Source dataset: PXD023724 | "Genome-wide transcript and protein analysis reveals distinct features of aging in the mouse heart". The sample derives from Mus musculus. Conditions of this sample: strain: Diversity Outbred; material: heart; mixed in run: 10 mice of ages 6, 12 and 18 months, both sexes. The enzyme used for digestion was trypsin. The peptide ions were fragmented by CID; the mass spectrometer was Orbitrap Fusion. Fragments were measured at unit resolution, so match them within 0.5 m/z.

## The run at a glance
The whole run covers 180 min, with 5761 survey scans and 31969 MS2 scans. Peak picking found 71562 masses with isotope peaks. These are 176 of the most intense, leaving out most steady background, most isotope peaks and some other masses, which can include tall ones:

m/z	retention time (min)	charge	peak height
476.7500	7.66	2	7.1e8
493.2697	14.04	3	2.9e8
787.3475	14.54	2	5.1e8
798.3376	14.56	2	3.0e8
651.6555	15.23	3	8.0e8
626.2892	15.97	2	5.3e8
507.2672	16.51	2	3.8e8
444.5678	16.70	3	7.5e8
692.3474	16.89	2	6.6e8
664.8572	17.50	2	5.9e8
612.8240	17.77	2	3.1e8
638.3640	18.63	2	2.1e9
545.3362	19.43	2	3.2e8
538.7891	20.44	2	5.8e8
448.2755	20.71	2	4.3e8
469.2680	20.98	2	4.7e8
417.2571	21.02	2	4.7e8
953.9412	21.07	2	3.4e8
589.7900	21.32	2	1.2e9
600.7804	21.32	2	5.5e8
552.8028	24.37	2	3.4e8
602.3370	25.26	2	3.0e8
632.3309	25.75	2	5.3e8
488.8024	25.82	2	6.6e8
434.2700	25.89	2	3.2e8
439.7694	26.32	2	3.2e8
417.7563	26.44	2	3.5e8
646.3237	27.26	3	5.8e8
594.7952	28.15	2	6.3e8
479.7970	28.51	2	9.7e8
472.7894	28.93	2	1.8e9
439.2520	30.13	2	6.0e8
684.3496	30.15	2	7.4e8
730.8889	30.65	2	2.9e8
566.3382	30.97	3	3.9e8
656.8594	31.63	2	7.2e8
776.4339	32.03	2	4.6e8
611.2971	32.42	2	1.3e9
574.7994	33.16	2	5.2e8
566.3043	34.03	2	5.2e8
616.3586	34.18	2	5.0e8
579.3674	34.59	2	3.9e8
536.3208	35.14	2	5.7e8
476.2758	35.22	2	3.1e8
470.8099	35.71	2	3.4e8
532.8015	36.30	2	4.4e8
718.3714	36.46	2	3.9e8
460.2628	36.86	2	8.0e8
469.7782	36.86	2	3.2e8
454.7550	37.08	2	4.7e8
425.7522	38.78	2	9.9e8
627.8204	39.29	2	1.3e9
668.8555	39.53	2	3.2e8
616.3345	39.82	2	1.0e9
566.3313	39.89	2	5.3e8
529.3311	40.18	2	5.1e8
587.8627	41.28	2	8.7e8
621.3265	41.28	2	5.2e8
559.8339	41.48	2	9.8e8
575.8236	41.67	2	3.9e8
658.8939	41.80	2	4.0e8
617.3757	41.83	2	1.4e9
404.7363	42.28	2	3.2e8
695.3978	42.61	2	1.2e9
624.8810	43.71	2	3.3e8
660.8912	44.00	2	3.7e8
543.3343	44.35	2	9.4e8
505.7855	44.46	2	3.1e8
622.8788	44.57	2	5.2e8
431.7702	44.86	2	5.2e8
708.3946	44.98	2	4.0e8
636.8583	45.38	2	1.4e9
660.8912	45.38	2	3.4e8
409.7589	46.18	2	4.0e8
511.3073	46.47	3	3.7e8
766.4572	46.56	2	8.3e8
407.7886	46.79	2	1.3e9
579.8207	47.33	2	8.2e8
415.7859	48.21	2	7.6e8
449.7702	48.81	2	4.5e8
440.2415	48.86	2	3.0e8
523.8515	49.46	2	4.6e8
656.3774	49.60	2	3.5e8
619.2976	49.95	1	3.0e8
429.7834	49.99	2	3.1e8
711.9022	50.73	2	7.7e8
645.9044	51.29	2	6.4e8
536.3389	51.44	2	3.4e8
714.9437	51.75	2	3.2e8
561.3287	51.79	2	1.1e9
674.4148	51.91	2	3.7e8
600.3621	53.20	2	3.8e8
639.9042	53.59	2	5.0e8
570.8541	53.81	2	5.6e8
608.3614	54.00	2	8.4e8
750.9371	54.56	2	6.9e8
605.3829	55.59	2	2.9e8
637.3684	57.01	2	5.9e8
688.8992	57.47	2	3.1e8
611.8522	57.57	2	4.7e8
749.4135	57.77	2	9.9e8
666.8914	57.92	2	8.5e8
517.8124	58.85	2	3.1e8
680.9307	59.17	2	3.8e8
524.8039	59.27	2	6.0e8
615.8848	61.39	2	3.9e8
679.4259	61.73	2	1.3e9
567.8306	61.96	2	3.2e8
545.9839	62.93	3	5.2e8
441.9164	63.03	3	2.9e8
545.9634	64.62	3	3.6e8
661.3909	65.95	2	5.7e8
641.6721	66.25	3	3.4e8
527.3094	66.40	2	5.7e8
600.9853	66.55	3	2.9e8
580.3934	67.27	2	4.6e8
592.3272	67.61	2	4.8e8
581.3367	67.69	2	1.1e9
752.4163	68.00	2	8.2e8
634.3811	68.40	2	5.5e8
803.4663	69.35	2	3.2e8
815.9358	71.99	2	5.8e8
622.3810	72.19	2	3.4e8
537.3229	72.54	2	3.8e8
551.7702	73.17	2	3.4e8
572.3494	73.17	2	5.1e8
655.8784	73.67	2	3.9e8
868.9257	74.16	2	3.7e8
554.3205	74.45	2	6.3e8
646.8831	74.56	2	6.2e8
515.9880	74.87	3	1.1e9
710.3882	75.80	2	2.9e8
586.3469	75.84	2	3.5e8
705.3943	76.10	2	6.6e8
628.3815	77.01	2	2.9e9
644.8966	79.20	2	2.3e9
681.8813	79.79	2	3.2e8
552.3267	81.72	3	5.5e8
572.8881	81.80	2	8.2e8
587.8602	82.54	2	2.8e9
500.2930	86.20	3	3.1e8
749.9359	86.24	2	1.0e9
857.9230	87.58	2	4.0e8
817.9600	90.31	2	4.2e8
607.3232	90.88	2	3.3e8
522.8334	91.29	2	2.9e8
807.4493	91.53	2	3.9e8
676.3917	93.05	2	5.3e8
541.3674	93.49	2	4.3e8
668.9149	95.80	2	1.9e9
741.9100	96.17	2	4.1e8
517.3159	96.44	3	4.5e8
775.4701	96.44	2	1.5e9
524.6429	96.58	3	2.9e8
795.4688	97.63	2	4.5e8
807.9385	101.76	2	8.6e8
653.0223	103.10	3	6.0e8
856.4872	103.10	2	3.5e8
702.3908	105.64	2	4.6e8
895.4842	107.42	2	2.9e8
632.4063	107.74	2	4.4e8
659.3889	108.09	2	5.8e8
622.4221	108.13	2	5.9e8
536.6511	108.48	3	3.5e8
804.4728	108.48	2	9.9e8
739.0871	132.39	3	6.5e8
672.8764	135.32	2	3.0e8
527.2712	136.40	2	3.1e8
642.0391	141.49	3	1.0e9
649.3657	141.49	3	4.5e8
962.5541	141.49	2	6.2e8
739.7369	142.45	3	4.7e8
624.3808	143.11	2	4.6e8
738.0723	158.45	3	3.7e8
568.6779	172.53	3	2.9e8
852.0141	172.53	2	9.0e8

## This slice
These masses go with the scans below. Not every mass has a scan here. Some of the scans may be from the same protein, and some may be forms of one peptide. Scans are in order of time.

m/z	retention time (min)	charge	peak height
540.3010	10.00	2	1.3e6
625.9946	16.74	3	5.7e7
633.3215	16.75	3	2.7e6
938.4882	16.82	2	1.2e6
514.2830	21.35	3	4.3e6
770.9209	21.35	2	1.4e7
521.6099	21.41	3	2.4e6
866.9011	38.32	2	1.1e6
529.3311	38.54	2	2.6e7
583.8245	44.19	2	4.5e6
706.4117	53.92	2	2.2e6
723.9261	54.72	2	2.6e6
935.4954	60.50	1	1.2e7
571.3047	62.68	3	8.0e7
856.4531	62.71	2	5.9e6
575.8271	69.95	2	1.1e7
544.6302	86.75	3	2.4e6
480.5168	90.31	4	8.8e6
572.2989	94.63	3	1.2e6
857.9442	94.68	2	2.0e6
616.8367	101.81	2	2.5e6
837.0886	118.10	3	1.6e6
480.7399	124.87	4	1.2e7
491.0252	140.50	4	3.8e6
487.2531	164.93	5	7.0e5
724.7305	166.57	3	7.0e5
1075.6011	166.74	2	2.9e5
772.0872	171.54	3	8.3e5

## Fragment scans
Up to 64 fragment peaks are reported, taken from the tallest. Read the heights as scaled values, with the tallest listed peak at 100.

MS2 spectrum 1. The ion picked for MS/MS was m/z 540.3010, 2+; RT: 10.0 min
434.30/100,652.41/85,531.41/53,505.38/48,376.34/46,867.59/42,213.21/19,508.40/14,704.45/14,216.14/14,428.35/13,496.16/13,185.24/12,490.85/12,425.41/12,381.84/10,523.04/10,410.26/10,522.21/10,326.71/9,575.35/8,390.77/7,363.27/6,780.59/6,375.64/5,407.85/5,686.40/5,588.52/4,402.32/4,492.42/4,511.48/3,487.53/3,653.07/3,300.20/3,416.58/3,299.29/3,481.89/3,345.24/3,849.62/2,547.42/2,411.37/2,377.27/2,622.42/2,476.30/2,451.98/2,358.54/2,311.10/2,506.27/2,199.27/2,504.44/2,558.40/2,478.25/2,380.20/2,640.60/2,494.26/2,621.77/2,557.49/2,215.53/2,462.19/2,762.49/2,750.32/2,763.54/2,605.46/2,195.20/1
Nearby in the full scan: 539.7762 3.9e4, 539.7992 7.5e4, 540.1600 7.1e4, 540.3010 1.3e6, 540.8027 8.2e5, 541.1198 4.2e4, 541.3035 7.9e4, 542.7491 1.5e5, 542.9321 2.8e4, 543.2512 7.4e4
Rank 1: VLSQM(ox)EK(tmt) (secure, 99%)
What each peak is: 376.34 y1 | 505.38 y2 | 652.41 y3 | 780.59 y4 | 390.77 y4++ | 867.59 y5 | 434.30 y5++ | 490.85 y6++ | 213.21 b2 | 300.20 b3 | 428.35 b4 | 575.35 b5 | 704.45 b6 | 381.84 y4-H2O++ | 425.41 y5-H2O++ | 410.26 b4-H2O | 686.40 b6-H2O | 185.24 a2 | 547.42 a5 | 531.41 parent-H2O++ | 377.27 y1 13C | 506.27 y2 13C

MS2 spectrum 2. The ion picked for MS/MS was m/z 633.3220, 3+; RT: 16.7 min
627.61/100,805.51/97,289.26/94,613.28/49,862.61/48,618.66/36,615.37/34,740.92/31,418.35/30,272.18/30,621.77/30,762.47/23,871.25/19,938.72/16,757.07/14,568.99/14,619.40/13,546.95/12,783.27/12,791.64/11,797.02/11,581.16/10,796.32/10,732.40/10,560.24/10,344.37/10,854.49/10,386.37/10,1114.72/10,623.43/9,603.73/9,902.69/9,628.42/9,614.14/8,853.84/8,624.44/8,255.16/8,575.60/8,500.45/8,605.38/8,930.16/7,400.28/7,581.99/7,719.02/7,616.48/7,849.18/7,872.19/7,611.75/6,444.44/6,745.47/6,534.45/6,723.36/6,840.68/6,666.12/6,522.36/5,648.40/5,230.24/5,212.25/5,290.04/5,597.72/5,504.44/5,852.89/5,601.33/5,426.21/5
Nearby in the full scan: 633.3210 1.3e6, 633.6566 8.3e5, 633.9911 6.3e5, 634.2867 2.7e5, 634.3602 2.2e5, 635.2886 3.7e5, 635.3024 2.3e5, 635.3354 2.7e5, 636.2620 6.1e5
Rank 1: not identified

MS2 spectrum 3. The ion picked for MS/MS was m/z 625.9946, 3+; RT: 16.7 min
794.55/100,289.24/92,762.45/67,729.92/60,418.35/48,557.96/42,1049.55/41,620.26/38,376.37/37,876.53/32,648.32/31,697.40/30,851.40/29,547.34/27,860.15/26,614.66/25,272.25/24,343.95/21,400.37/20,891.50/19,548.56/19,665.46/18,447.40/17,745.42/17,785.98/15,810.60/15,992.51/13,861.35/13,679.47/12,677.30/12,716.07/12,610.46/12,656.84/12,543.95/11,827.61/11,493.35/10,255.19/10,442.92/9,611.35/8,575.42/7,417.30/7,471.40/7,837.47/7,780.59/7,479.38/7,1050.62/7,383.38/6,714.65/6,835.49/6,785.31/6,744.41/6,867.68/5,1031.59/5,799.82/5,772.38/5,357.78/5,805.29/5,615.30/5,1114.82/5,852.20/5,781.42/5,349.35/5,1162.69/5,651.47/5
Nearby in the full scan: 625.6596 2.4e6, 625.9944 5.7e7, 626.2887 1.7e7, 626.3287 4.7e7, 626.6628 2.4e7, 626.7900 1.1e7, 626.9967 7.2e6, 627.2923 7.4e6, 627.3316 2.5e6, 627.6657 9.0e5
Rank 1: (tmt)-RLQSIGTENTEENR (secure, 99%)
What each peak is: 289.24 y2 | 418.35 y3 | 547.34 y4 | 648.32 y5 | 762.45 y6 | 891.50 y7 | 992.51 y8 | 1049.55 y9 | 1162.69 y10 | 714.65 b4 | 357.78 b4++ | 827.61 b5 | 442.92 b6++ | 493.35 b7++ | 1114.82 b8 | 557.96 b8++ | 665.46 b10++ | 729.92 b11++ | 794.55 b12++ | 851.40 b13++ | 272.25 y2-NH3 | 400.37 y3-H2O | 744.41 y6-H2O | 745.42 y6-NH3 | 1031.59 y9-H2O | 610.46 b3-NH3 | 810.60 b5-NH3 | 867.68 b6-NH3 | 471.40 a2 | 620.26 parent-H2O+++ | 1050.62 y9 13C

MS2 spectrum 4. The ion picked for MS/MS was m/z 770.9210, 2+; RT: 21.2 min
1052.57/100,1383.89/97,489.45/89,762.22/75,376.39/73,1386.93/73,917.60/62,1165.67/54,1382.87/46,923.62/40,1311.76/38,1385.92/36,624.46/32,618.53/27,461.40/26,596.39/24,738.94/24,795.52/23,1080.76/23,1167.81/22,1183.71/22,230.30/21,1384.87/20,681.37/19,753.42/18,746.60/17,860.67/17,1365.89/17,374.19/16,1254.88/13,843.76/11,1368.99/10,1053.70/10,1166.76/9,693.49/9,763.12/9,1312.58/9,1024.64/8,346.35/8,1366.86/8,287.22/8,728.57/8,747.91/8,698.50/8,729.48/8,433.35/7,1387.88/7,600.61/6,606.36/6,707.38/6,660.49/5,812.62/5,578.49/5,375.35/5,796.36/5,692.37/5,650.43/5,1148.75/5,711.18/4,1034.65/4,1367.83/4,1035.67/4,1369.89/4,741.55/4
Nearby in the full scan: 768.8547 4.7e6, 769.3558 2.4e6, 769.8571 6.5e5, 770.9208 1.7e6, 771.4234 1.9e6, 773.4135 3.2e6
Rank 1: (tmt)-GSSYGNQELK(tmt) (secure, 99%)
What each peak is: 376.39 y1 | 489.45 y2 | 618.53 y3 | 746.60 y4 | 860.67 y5 | 917.60 y6 | 1080.76 y7 | 1167.81 y8 | 1254.88 y9 | 287.22 b1 | 461.40 b3 | 624.46 b4 | 681.37 b5 | 795.52 b6 | 923.62 b7 | 1052.57 b8 | 1165.67 b9 | 600.61 y3-H2O | 728.57 y4-H2O | 606.36 b4-H2O | 1034.65 b8-H2O | 1148.75 b9-NH3 | 346.35 a2 | 433.35 a3 | 596.39 a4 | 1024.64 a8 | 762.22 parent-H2O++ | 796.36 b6 13C | 1053.70 b8 13C | 1166.76 b9 13C

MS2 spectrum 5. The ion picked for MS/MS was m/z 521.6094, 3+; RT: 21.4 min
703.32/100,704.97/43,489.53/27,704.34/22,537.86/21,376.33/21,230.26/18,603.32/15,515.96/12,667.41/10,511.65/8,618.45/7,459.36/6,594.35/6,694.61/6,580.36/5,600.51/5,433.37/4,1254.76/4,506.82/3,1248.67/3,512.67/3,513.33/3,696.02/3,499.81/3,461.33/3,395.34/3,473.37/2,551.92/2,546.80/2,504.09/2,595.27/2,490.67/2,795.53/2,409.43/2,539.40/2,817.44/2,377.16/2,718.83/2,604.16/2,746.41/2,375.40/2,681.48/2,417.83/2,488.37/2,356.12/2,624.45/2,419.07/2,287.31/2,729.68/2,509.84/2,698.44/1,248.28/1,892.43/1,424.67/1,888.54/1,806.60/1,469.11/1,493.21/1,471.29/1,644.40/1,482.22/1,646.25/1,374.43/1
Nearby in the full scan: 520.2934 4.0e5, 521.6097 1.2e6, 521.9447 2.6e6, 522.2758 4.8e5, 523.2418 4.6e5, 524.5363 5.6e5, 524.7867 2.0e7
Rank 1: no reliable match

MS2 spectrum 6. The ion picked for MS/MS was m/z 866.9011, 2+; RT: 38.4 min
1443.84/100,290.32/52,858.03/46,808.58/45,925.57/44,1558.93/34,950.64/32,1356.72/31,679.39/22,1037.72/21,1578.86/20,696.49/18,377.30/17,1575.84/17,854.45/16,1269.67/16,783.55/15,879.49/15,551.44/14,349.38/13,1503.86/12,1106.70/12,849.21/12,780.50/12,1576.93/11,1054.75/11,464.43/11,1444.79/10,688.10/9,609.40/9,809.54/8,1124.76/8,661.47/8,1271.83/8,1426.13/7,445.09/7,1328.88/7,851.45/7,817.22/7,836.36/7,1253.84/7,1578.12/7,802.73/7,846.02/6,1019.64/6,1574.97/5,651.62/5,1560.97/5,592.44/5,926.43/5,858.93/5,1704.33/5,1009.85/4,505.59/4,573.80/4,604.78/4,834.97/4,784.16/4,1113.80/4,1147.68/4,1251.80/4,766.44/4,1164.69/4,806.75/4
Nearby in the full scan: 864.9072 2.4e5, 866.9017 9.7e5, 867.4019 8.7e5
Rank 1: (tmt)-FSSQEAASSFGDDR (secure, 99%)
What each peak is: 290.32 y2 | 609.40 y5 | 696.49 y6 | 783.55 y7 | 854.45 y8 | 925.57 y9 | 1054.75 y10 | 1269.67 y12 | 1356.72 y13 | 377.30 b1 | 464.43 b2 | 551.44 b3 | 808.58 b5 | 879.49 b6 | 950.64 b7 | 1037.72 b8 | 1124.76 b9 | 1271.83 b10 | 1328.88 b11 | 1443.84 b12 | 1558.93 b13 | 592.44 y5-NH3 | 766.44 y7-NH3 | 1164.69 y11-H2O | 1251.80 y12-H2O | 661.47 b4-H2O | 1019.64 b8-H2O | 1106.70 b9-H2O | 1253.84 b10-H2O | 349.38 a1 | 651.62 a4 | 780.50 a5 | 679.39 y6-NH3 or b4 | 858.03 parent-H2O++ | 809.54 b5 13C | 926.43 y9 13C | 1444.79 b12 13C

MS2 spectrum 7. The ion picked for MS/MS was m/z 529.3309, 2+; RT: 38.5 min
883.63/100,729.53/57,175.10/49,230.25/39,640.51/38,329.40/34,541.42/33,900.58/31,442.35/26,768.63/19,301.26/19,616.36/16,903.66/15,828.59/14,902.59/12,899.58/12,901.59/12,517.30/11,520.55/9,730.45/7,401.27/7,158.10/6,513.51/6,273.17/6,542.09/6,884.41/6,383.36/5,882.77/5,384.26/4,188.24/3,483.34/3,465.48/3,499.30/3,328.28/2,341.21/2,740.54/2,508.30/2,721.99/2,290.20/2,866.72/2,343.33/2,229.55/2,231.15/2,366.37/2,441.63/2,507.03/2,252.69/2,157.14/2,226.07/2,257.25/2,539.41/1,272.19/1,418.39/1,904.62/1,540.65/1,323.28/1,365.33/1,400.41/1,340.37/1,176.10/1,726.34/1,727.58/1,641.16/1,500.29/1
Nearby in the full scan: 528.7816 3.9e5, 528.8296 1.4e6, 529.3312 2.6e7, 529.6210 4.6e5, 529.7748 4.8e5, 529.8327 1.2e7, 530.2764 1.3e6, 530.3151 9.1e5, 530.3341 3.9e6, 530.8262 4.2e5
Rank 1: (tmt)-VLVVQDR (secure, 99%)
What each peak is: 175.10 y1 | 517.30 y4 | 616.36 y5 | 729.53 y6 | 329.40 b1 | 442.35 b2 | 541.42 b3 | 640.51 b4 | 768.63 b5 | 883.63 b6 | 158.10 y1-NH3 | 273.17 y2-NH3 | 401.27 y3-NH3 | 499.30 y4-H2O | 301.26 a1 | 513.51 a3 | 740.54 a5 | 520.55 parent-H2O++ | 730.45 y6 13C

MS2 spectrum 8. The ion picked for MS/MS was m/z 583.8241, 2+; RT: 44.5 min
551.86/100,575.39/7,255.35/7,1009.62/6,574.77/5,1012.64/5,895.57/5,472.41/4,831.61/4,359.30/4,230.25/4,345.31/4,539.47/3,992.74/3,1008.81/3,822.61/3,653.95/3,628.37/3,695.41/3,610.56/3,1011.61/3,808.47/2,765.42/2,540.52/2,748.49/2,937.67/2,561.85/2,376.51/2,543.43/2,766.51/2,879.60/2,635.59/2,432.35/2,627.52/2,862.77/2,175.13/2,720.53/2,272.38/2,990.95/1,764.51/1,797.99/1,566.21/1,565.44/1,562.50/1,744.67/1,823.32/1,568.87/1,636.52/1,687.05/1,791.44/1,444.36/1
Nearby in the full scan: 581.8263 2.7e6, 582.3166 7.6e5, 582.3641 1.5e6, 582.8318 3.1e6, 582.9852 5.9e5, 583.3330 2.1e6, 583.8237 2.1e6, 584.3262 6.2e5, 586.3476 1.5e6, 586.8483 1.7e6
Rank 1: (tmt)-ELYIM(ox)PR (secure, 99%)
What each peak is: 695.41 y5 | 808.47 y6 | 359.30 b1 | 472.41 b2 | 748.49 b4 | 895.57 b5 | 992.74 b6

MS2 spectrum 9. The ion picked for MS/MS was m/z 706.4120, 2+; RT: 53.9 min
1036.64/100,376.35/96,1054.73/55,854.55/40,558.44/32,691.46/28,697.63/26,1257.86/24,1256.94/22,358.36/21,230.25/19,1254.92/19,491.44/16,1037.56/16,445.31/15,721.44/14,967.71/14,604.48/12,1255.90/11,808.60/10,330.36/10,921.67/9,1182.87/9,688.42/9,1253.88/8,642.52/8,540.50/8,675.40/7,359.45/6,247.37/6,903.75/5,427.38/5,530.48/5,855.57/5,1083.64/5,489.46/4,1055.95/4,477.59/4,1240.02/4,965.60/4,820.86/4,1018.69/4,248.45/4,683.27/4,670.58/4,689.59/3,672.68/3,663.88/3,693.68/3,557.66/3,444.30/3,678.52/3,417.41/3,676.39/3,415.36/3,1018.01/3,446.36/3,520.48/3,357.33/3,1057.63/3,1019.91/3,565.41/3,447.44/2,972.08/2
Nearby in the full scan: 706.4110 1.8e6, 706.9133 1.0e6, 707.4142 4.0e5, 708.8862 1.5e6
Rank 1: (tmt)-QSIYSLDK(tmt) (secure, 99%)
What each peak is: 376.35 y1 | 491.44 y2 | 604.48 y3 | 691.46 y4 | 854.55 y5 | 967.71 y6 | 1054.73 y7 | 358.36 b1 | 445.31 b2 | 558.44 b3 | 721.44 b4 | 808.60 b5 | 921.67 b6 | 1036.64 b7 | 427.38 b2-H2O | 540.50 b3-H2O | 903.75 b6-H2O | 1018.69 b7-H2O | 330.36 a1 | 417.41 a2 | 530.48 a3 | 697.63 parent-H2O++ | 359.45 b1 13C | 446.36 b2 13C | 855.57 y5 13C | 1037.56 b7 13C

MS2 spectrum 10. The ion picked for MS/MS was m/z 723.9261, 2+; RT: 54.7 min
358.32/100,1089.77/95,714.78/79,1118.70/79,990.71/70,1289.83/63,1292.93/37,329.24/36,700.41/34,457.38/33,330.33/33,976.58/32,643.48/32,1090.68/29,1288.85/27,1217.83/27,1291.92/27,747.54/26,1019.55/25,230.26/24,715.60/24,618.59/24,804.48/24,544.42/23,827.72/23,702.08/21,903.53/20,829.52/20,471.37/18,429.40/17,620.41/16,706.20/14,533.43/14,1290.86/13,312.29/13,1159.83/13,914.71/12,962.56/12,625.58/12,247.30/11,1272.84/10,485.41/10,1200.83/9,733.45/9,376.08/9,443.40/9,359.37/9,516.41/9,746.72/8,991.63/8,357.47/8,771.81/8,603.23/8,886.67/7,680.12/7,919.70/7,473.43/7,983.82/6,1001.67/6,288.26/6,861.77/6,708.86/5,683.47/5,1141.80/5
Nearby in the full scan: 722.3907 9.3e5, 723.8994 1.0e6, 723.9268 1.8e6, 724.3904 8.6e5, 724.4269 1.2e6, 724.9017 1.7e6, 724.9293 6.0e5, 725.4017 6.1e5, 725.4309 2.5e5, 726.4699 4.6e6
Rank 1: (tmt)-QVSVALSSGTIR (secure, 99%)
What each peak is: 288.26 y2 | 533.43 y5 | 620.41 y6 | 733.45 y7 | 804.48 y8 | 903.53 y9 | 990.71 y10 | 1089.77 y11 | 358.32 b1 | 457.38 b2 | 544.42 b3 | 643.48 b4 | 827.72 b6 | 914.71 b7 | 1001.67 b8 | 1159.83 b10 | 1272.84 b11 | 603.23 y6-NH3 | 625.58 b4-H2O | 983.82 b8-H2O | 1141.80 b10-H2O | 429.40 a2 | 516.41 a3 or y5-NH3 | 714.78 parent-H2O++ | 359.37 b1 13C | 991.63 y10 13C | 1090.68 y11 13C

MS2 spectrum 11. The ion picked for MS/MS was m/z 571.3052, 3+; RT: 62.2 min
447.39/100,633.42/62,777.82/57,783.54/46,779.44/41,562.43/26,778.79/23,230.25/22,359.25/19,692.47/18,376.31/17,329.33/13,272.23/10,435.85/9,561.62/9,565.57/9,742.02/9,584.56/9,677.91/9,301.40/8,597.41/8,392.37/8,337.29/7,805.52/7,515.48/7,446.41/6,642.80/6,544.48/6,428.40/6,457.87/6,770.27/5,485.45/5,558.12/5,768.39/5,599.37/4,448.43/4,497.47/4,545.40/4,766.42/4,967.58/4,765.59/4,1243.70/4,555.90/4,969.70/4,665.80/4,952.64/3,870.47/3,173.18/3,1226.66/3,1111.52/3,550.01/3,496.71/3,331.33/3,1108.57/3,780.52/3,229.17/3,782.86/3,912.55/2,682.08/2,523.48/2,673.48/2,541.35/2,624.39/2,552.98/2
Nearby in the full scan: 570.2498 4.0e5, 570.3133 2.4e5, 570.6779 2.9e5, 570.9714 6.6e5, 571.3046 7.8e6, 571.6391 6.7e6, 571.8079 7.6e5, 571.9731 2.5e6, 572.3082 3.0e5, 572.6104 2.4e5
Rank 1: (tmt)-VVSPWNSEDAK(tmt) and a sodium ion in place of a proton (+21.982 Da), position not fixed by the fragments (probable, 90%)
What each peak is: 376.31 y1 | 447.39 y2 | 457.87 y6++ | 599.37 y8++ | 642.80 y9++ | 692.47 y10++ | 329.33 b1 | 428.40 b2 | 515.48 b3 | 912.55 b6 | 633.42 b9++ | 359.25 y1-NH3 | 497.47 b3-H2O | 555.90 b8-H2O++ | 624.39 b9-H2O++ | 301.40 a1 | 584.56 y3 or a4 | 448.43 y2 13C

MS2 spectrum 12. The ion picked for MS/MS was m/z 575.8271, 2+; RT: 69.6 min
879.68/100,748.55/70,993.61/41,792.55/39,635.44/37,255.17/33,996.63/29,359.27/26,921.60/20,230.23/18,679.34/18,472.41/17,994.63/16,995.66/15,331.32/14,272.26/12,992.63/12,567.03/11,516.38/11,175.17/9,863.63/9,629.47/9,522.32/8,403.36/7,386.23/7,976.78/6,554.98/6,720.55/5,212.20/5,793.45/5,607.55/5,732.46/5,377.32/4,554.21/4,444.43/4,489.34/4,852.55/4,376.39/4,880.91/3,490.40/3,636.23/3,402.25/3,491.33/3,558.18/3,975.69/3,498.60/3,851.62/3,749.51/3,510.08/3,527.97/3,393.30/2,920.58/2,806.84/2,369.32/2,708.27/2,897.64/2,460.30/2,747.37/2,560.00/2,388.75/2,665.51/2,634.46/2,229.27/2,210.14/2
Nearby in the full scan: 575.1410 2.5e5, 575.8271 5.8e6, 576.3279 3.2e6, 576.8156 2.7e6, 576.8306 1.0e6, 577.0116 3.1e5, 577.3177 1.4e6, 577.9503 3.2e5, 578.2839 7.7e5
Compared with scan 8, the neutral mass is about 15.99 Da lighter. Recurring here: scan 8's b1, b2 and b4. Shifted by that mass: scan 8's b5 to 879.68, y5 to 679.34, y6 to 792.55.
Rank 1: (tmt)-ELYIMPR (secure, 99%)
What each peak is: 175.17 y1 | 272.26 y2 | 403.36 y3 | 516.38 y4 | 679.34 y5 | 792.55 y6 | 359.27 b1 | 472.41 b2 | 635.44 b3 | 748.55 b4 | 879.68 b5 | 386.23 y3-NH3 | 331.32 a1 | 444.43 a2 | 607.55 a3 | 720.55 a4 | 851.62 a5 | 567.03 parent-H2O++ | 749.51 b4 13C | 793.45 y6 13C

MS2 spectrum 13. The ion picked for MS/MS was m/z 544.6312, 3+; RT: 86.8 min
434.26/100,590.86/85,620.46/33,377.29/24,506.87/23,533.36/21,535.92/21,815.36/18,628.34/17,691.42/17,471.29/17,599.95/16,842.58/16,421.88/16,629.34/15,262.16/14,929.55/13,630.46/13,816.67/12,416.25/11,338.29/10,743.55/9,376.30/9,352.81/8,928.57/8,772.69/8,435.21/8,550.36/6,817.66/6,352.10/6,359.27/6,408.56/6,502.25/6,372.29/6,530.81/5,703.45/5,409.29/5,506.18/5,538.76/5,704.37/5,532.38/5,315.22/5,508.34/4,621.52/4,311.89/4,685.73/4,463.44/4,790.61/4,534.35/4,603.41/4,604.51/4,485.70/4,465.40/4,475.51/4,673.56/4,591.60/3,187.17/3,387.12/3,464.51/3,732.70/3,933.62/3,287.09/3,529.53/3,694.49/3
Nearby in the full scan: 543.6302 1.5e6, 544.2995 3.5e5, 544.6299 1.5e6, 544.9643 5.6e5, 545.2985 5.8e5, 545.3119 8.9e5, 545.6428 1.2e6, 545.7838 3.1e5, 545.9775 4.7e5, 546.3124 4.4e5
Rank 1: (tmt)-DGVELVVASVGDSR (secure, 99%)
What each peak is: 262.16 y2 | 377.29 y3 | 434.26 y4 | 533.36 y5 | 620.46 y6 | 691.42 y7 | 790.61 y8 | 743.55 b5 | 842.58 b6 | 421.88 b6++ | 471.29 b7++ | 506.87 b8++ | 550.36 b9++ | 599.95 b10++ | 628.34 b11++ | 359.27 y3-H2O | 416.25 y4-H2O | 603.41 y6-NH3 | 590.86 b10-H2O++ | 435.21 y4 13C | 534.35 y5 13C | 621.52 y6 13C

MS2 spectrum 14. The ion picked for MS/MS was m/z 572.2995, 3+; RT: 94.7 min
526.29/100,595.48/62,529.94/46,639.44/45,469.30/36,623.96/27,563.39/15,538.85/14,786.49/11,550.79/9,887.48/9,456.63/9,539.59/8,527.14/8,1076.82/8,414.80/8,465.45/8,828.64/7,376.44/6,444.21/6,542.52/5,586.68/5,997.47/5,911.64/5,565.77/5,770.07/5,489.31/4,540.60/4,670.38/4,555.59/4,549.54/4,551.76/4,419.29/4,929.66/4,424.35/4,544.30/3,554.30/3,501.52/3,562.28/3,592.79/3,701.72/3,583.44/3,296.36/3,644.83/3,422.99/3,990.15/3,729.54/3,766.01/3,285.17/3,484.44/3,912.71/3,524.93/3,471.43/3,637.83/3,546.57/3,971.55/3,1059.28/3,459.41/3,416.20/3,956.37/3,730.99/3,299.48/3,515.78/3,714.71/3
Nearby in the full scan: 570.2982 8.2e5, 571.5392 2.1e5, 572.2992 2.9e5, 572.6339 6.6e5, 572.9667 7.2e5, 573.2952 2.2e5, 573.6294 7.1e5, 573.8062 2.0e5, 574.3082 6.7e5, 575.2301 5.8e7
Rank 1: (tmt)-LAAEDVTFIGPDTH (secure, 99%)
What each peak is: 469.30 y4 | 526.29 y5 | 639.44 y6 | 786.49 y7 | 887.48 y8 | 729.54 b5 | 828.64 b6 | 414.80 b6++ | 929.66 b7 | 1076.82 b8 | 538.85 b8++ | 595.48 b9++ | 623.96 b10++ | 911.64 b7-H2O | 456.63 b7-H2O++ | 529.94 b8-H2O++ | 527.14 y5 13C | 912.71 b7-H2O 13C

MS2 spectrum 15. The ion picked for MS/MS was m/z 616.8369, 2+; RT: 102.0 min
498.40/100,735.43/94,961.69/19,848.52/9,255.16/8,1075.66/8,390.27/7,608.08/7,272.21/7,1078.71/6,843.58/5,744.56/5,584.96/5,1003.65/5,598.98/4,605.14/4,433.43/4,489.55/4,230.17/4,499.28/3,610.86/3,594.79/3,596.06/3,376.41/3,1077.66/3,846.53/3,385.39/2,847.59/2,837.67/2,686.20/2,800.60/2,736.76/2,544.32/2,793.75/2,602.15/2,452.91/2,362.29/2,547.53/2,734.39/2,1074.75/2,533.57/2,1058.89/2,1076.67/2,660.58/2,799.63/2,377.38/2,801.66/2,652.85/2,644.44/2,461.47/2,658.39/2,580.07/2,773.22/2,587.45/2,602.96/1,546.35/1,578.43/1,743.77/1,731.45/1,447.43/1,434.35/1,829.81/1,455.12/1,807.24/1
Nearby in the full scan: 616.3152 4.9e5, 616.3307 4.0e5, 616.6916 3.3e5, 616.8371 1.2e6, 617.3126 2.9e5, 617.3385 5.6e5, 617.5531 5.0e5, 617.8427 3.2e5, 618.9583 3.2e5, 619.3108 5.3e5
Rank 1: (tmt)-C(cam)VMDLLPR (secure, 99%)
What each peak is: 272.21 y2 | 385.39 y3 | 498.40 y4 | 744.56 y6 | 843.58 y7 | 390.27 b1 | 735.43 b4 | 848.52 b5 | 961.69 b6 | 255.16 y2-NH3 | 608.08 parent-H2O++ | 499.28 y4 13C

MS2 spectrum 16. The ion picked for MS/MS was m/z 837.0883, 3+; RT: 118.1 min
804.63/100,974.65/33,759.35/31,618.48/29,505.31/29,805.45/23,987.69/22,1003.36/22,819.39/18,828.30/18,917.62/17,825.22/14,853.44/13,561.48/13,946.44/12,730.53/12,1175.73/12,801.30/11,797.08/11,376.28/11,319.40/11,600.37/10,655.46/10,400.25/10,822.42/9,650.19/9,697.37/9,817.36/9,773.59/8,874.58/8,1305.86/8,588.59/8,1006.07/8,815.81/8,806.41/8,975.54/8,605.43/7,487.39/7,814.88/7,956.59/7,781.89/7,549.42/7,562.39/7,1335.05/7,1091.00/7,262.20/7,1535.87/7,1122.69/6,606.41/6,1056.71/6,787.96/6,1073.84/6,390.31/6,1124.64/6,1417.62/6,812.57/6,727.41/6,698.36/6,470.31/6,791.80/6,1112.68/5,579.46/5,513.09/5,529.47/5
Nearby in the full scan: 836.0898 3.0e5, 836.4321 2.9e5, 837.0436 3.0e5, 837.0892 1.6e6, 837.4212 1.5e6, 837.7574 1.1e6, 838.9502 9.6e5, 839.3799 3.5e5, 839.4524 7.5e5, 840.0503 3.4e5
Rank 1: (tmt)-VASENSGLSTC(cam)TVGLWIDAGSR (secure, 99%)
What each peak is: 262.20 y2 | 319.40 y3 | 390.31 y4 | 505.31 y5 | 618.48 y6 | 804.63 y7 | 917.62 y8 | 974.65 y9 | 1073.84 y10 | 1091.00 y21++ | 730.53 b5 | 874.58 b7 | 987.69 b8 | 1175.73 b10 | 1535.87 b13 | 797.08 b14++ | 853.44 b15++ | 946.44 b16++ | 1003.36 b17++ | 1124.64 b20++ | 600.37 y6-H2O | 956.59 y9-H2O | 759.35 b13-H2O++ | 805.45 y7 13C | 975.54 y9 13C

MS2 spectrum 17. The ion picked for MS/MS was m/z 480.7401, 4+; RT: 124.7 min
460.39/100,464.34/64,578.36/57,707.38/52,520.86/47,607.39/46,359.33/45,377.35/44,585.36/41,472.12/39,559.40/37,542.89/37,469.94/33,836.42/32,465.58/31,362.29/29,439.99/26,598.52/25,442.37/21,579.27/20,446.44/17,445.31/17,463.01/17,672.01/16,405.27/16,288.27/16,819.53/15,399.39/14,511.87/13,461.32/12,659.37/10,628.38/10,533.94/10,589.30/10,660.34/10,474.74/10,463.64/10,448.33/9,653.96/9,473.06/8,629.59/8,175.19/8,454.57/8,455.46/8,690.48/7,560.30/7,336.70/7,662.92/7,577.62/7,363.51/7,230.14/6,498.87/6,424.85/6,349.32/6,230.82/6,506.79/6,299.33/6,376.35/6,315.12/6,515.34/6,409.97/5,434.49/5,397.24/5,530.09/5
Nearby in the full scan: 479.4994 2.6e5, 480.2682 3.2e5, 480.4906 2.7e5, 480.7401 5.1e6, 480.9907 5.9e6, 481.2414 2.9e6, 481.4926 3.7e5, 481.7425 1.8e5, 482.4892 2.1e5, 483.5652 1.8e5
Rank 1: no confident match

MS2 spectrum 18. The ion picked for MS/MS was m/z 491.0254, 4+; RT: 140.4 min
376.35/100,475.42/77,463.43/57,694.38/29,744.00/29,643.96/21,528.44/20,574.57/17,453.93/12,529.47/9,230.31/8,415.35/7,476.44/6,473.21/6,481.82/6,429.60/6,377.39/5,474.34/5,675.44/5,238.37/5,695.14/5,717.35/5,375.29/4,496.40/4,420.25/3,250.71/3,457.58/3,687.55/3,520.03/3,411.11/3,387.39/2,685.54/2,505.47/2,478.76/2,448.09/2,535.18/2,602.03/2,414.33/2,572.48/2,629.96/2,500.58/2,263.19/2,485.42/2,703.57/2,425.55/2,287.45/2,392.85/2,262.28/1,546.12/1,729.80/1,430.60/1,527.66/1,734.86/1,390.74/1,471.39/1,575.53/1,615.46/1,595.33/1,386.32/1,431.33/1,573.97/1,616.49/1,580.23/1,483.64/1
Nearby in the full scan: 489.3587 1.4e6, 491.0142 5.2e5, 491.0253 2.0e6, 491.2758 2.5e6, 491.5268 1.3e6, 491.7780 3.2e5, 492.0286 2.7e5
Rank 1: (tmt)-QGIFPVSYVEVVK(tmt) with a calcium ion in place of two protons (+37.947 Da); the site is not settled (probable, 90%)
What each peak is: 376.35 y1 | 475.42 y2 | 574.57 y3 | 643.96 y9++ | 415.35 b2 | 528.44 b3 | 675.44 b4 | 694.38 b10++ | 744.00 b11++ | 377.39 y1 13C | 476.44 y2 13C | 529.47 b3 13C | 575.53 y3 13C

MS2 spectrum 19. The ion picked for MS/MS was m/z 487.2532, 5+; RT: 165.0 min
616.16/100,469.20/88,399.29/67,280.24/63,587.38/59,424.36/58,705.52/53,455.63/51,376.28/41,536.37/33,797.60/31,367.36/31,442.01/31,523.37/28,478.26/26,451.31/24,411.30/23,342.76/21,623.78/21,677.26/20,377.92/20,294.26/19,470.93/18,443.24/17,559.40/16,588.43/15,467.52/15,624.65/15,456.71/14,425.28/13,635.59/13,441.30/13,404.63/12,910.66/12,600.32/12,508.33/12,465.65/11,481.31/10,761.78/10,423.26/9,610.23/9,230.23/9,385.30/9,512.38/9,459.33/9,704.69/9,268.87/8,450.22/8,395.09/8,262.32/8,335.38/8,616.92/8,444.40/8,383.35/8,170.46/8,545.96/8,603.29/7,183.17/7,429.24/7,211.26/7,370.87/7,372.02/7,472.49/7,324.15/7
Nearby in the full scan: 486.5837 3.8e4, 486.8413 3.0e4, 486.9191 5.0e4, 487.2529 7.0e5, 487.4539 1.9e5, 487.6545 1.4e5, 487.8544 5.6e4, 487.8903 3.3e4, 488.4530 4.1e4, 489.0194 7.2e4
Rank 1: (tmt)-HGYPLILYDVFPDVC(cam)K(tmt) with a calcium ion in place of two protons (+37.947 Da) (unlocalised) (probable, 90%)
What each peak is: 376.28 y1 | 536.37 y2 | 268.87 y2++ | 635.59 y3 | 623.78 y8++ | 705.52 y9++ | 367.36 b1 | 424.36 b2 | 587.38 b3 | 294.26 b3++ | 342.76 b4++ | 797.60 b5 | 399.29 b5++ | 910.66 b6 | 512.38 b7++ | 559.40 a3 | 425.28 b2 13C | 588.43 b3 13C

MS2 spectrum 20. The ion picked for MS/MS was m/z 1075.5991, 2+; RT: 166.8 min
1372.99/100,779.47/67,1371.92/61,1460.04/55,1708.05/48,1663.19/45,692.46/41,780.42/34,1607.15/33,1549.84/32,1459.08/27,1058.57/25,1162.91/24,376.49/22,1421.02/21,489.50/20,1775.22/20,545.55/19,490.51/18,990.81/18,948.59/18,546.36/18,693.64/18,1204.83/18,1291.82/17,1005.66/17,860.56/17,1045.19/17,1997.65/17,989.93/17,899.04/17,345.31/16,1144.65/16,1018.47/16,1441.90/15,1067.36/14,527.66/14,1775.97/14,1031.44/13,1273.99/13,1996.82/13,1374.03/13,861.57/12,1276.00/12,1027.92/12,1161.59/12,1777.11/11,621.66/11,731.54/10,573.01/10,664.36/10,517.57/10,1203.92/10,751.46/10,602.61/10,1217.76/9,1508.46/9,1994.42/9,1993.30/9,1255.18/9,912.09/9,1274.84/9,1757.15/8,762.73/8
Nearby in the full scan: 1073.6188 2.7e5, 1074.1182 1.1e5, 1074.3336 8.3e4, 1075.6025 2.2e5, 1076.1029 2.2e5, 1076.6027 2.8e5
Rank 1: (tmt)-DVTFSPATIEEELIK(tmt) (secure, 99%)
What each peak is: 376.49 y1 | 489.50 y2 | 602.61 y3 | 731.54 y4 | 860.56 y5 | 989.93 y6 | 1203.92 y8 | 1371.92 y10 | 1459.08 y11 | 345.31 b1 | 545.55 b3 | 692.46 b4 | 779.47 b5 | 1161.59 b9 | 1775.22 b14 | 1441.90 y11-NH3 | 527.66 b3-H2O | 1757.15 b14-H2O | 517.57 a3 | 751.46 a5 | 693.64 b4 13C | 780.42 b5 13C

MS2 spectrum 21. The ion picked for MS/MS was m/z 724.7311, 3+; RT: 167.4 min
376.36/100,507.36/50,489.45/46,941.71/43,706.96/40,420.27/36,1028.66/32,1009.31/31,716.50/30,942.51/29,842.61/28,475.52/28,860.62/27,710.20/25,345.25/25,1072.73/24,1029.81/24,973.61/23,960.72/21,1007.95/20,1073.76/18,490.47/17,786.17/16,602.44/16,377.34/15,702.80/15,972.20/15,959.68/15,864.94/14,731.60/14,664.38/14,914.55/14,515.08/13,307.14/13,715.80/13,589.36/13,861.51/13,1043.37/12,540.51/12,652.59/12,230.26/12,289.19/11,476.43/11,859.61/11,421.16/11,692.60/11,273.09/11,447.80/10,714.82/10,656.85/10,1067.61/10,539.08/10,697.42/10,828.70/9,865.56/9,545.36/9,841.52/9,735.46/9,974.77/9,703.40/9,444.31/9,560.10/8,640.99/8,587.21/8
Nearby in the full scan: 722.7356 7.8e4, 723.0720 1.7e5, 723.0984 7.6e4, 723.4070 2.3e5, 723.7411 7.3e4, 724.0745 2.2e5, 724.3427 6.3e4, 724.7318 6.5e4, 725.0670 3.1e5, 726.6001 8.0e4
Compared with scan 20, the neutral mass is about 21.99 Da heavier. Recurring here: scan 20's b1, b3, y1, y2, y3, y4 and y5.
Rank 1: (tmt)-DVTFSPATIEEELIK(tmt) with a sodium ion in place of a proton (+21.982 Da) (unlocalised) (probable, 90%)
What each peak is: 376.36 y1 | 489.45 y2 | 602.44 y3 | 731.60 y4 | 860.62 y5 | 697.42 y10++ | 864.94 y13++ | 914.55 y14++ | 345.25 b1 | 444.31 b2 | 545.36 b3 | 656.85 b10++ | 786.17 b12++ | 842.61 b13++ or y5-H2O | 377.34 y1 13C | 490.47 y2 13C | 861.51 y5 13C

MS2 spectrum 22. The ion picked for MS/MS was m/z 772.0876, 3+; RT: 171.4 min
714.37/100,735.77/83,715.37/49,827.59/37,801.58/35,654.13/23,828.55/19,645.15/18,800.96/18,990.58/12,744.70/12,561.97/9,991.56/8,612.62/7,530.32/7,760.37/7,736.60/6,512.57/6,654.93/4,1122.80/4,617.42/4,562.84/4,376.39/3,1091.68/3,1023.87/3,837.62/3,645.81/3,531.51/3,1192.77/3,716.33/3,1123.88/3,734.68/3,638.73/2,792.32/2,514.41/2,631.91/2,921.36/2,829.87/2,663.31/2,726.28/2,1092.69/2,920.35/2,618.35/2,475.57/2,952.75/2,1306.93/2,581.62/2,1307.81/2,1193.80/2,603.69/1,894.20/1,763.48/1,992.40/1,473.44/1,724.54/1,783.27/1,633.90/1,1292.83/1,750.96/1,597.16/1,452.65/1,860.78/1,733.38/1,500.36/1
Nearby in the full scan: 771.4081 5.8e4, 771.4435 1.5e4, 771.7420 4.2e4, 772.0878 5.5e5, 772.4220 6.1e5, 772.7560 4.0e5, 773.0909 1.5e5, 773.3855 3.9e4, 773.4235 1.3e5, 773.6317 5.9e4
Rank 1: (tmt)-GVQPLLDAVTTYLPSPEER (secure, 99%)
What each peak is: 530.32 y4 | 617.42 y5 | 714.37 y6 | 827.59 y7 | 990.58 y8 | 1091.68 y9 | 1192.77 y10 | 514.41 b3 | 837.62 b6 | 1023.87 b8 | 1122.80 b9 | 561.97 b9++ | 612.62 b10++ | 744.70 b12++ | 800.96 b13++ | 654.13 b11-H2O++ | 735.77 b12-H2O++ | 531.51 y4 13C | 618.35 y5 13C | 715.37 y6 13C | 828.55 y7 13C | 991.56 y8 13C | 1092.69 y9 13C | 1123.88 b9 13C | 1193.80 y10 13C

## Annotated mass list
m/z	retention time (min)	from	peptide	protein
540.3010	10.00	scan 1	VLSQM(ox)EK(tmt)	Got1
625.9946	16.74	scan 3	(tmt)-RLQSIGTENTEENR	Aldoa
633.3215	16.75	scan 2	unassigned	-
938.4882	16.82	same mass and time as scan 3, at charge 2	(tmt)-RLQSIGTENTEENR	Aldoa
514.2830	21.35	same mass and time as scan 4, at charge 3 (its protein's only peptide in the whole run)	(tmt)-GSSYGNQELK(tmt)	Agpat3 (rests on one peptide)
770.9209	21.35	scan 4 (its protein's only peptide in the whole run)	(tmt)-GSSYGNQELK(tmt)	Agpat3 (rests on one peptide)
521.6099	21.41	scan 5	unassigned	-
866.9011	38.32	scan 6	(tmt)-FSSQEAASSFGDDR	Pcca
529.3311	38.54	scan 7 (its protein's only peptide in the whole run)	(tmt)-VLVVQDR	Nudt6 (rests on one peptide)
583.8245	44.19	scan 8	(tmt)-ELYIM(ox)PR	Surf1
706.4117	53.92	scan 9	(tmt)-QSIYSLDK(tmt)	Mrpl58
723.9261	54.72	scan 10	(tmt)-QVSVALSSGTIR	Nudcd3
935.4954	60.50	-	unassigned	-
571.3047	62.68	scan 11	(tmt)-VVSPWNSEDAK(tmt) + a sodium ion in place of a proton (+21.982 Da) (site open)	Pdhb
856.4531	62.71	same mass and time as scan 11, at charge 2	(tmt)-VVSPWNSEDAK(tmt) + a sodium ion in place of a proton (+21.982 Da) (site open)	Pdhb
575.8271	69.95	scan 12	(tmt)-ELYIMPR	Surf1
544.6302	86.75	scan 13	(tmt)-DGVELVVASVGDSR	Ppm1k
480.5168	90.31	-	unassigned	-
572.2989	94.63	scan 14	(tmt)-LAAEDVTFIGPDTH	Pcca
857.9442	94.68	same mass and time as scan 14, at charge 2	(tmt)-LAAEDVTFIGPDTH	Pcca
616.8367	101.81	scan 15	(tmt)-C(cam)VMDLLPR	Ppm1k
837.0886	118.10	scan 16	(tmt)-VASENSGLSTC(cam)TVGLWIDAGSR	Pmpcb
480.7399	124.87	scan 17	unassigned	-
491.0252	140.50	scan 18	(tmt)-QGIFPVSYVEVVK(tmt) + a calcium ion in place of two protons (+37.947 Da) (site open)	Sorbs2
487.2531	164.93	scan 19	(tmt)-HGYPLILYDVFPDVC(cam)K(tmt), carrying a calcium ion in place of two protons (+37.947 Da) at an undetermined site	Hibadh
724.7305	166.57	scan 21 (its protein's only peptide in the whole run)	(tmt)-DVTFSPATIEEELIK(tmt) + a sodium ion in place of a proton (+21.982 Da) (site open)	Manf (rests on one peptide)
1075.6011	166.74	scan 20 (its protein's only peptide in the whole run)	(tmt)-DVTFSPATIEEELIK(tmt)	Manf (rests on one peptide)
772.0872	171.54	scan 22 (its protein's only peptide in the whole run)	(tmt)-GVQPLLDAVTTYLPSPEER	Gfm2 (rests on one peptide)

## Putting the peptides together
- Scans 6 and 14: 2 peptides of Propionyl-CoA carboxylase alpha chain, mitochondrial (Pcca, Q91ZA3). These scans cover residues 152-165 and 240-253 of its 724 residues.
- Scans 13 and 15: 2 peptides of Protein phosphatase Mn(2+)-dependent 1K (Ppm1k, Q8BXN7). These scans cover residues 145-152 and 197-210 of its 372 residues.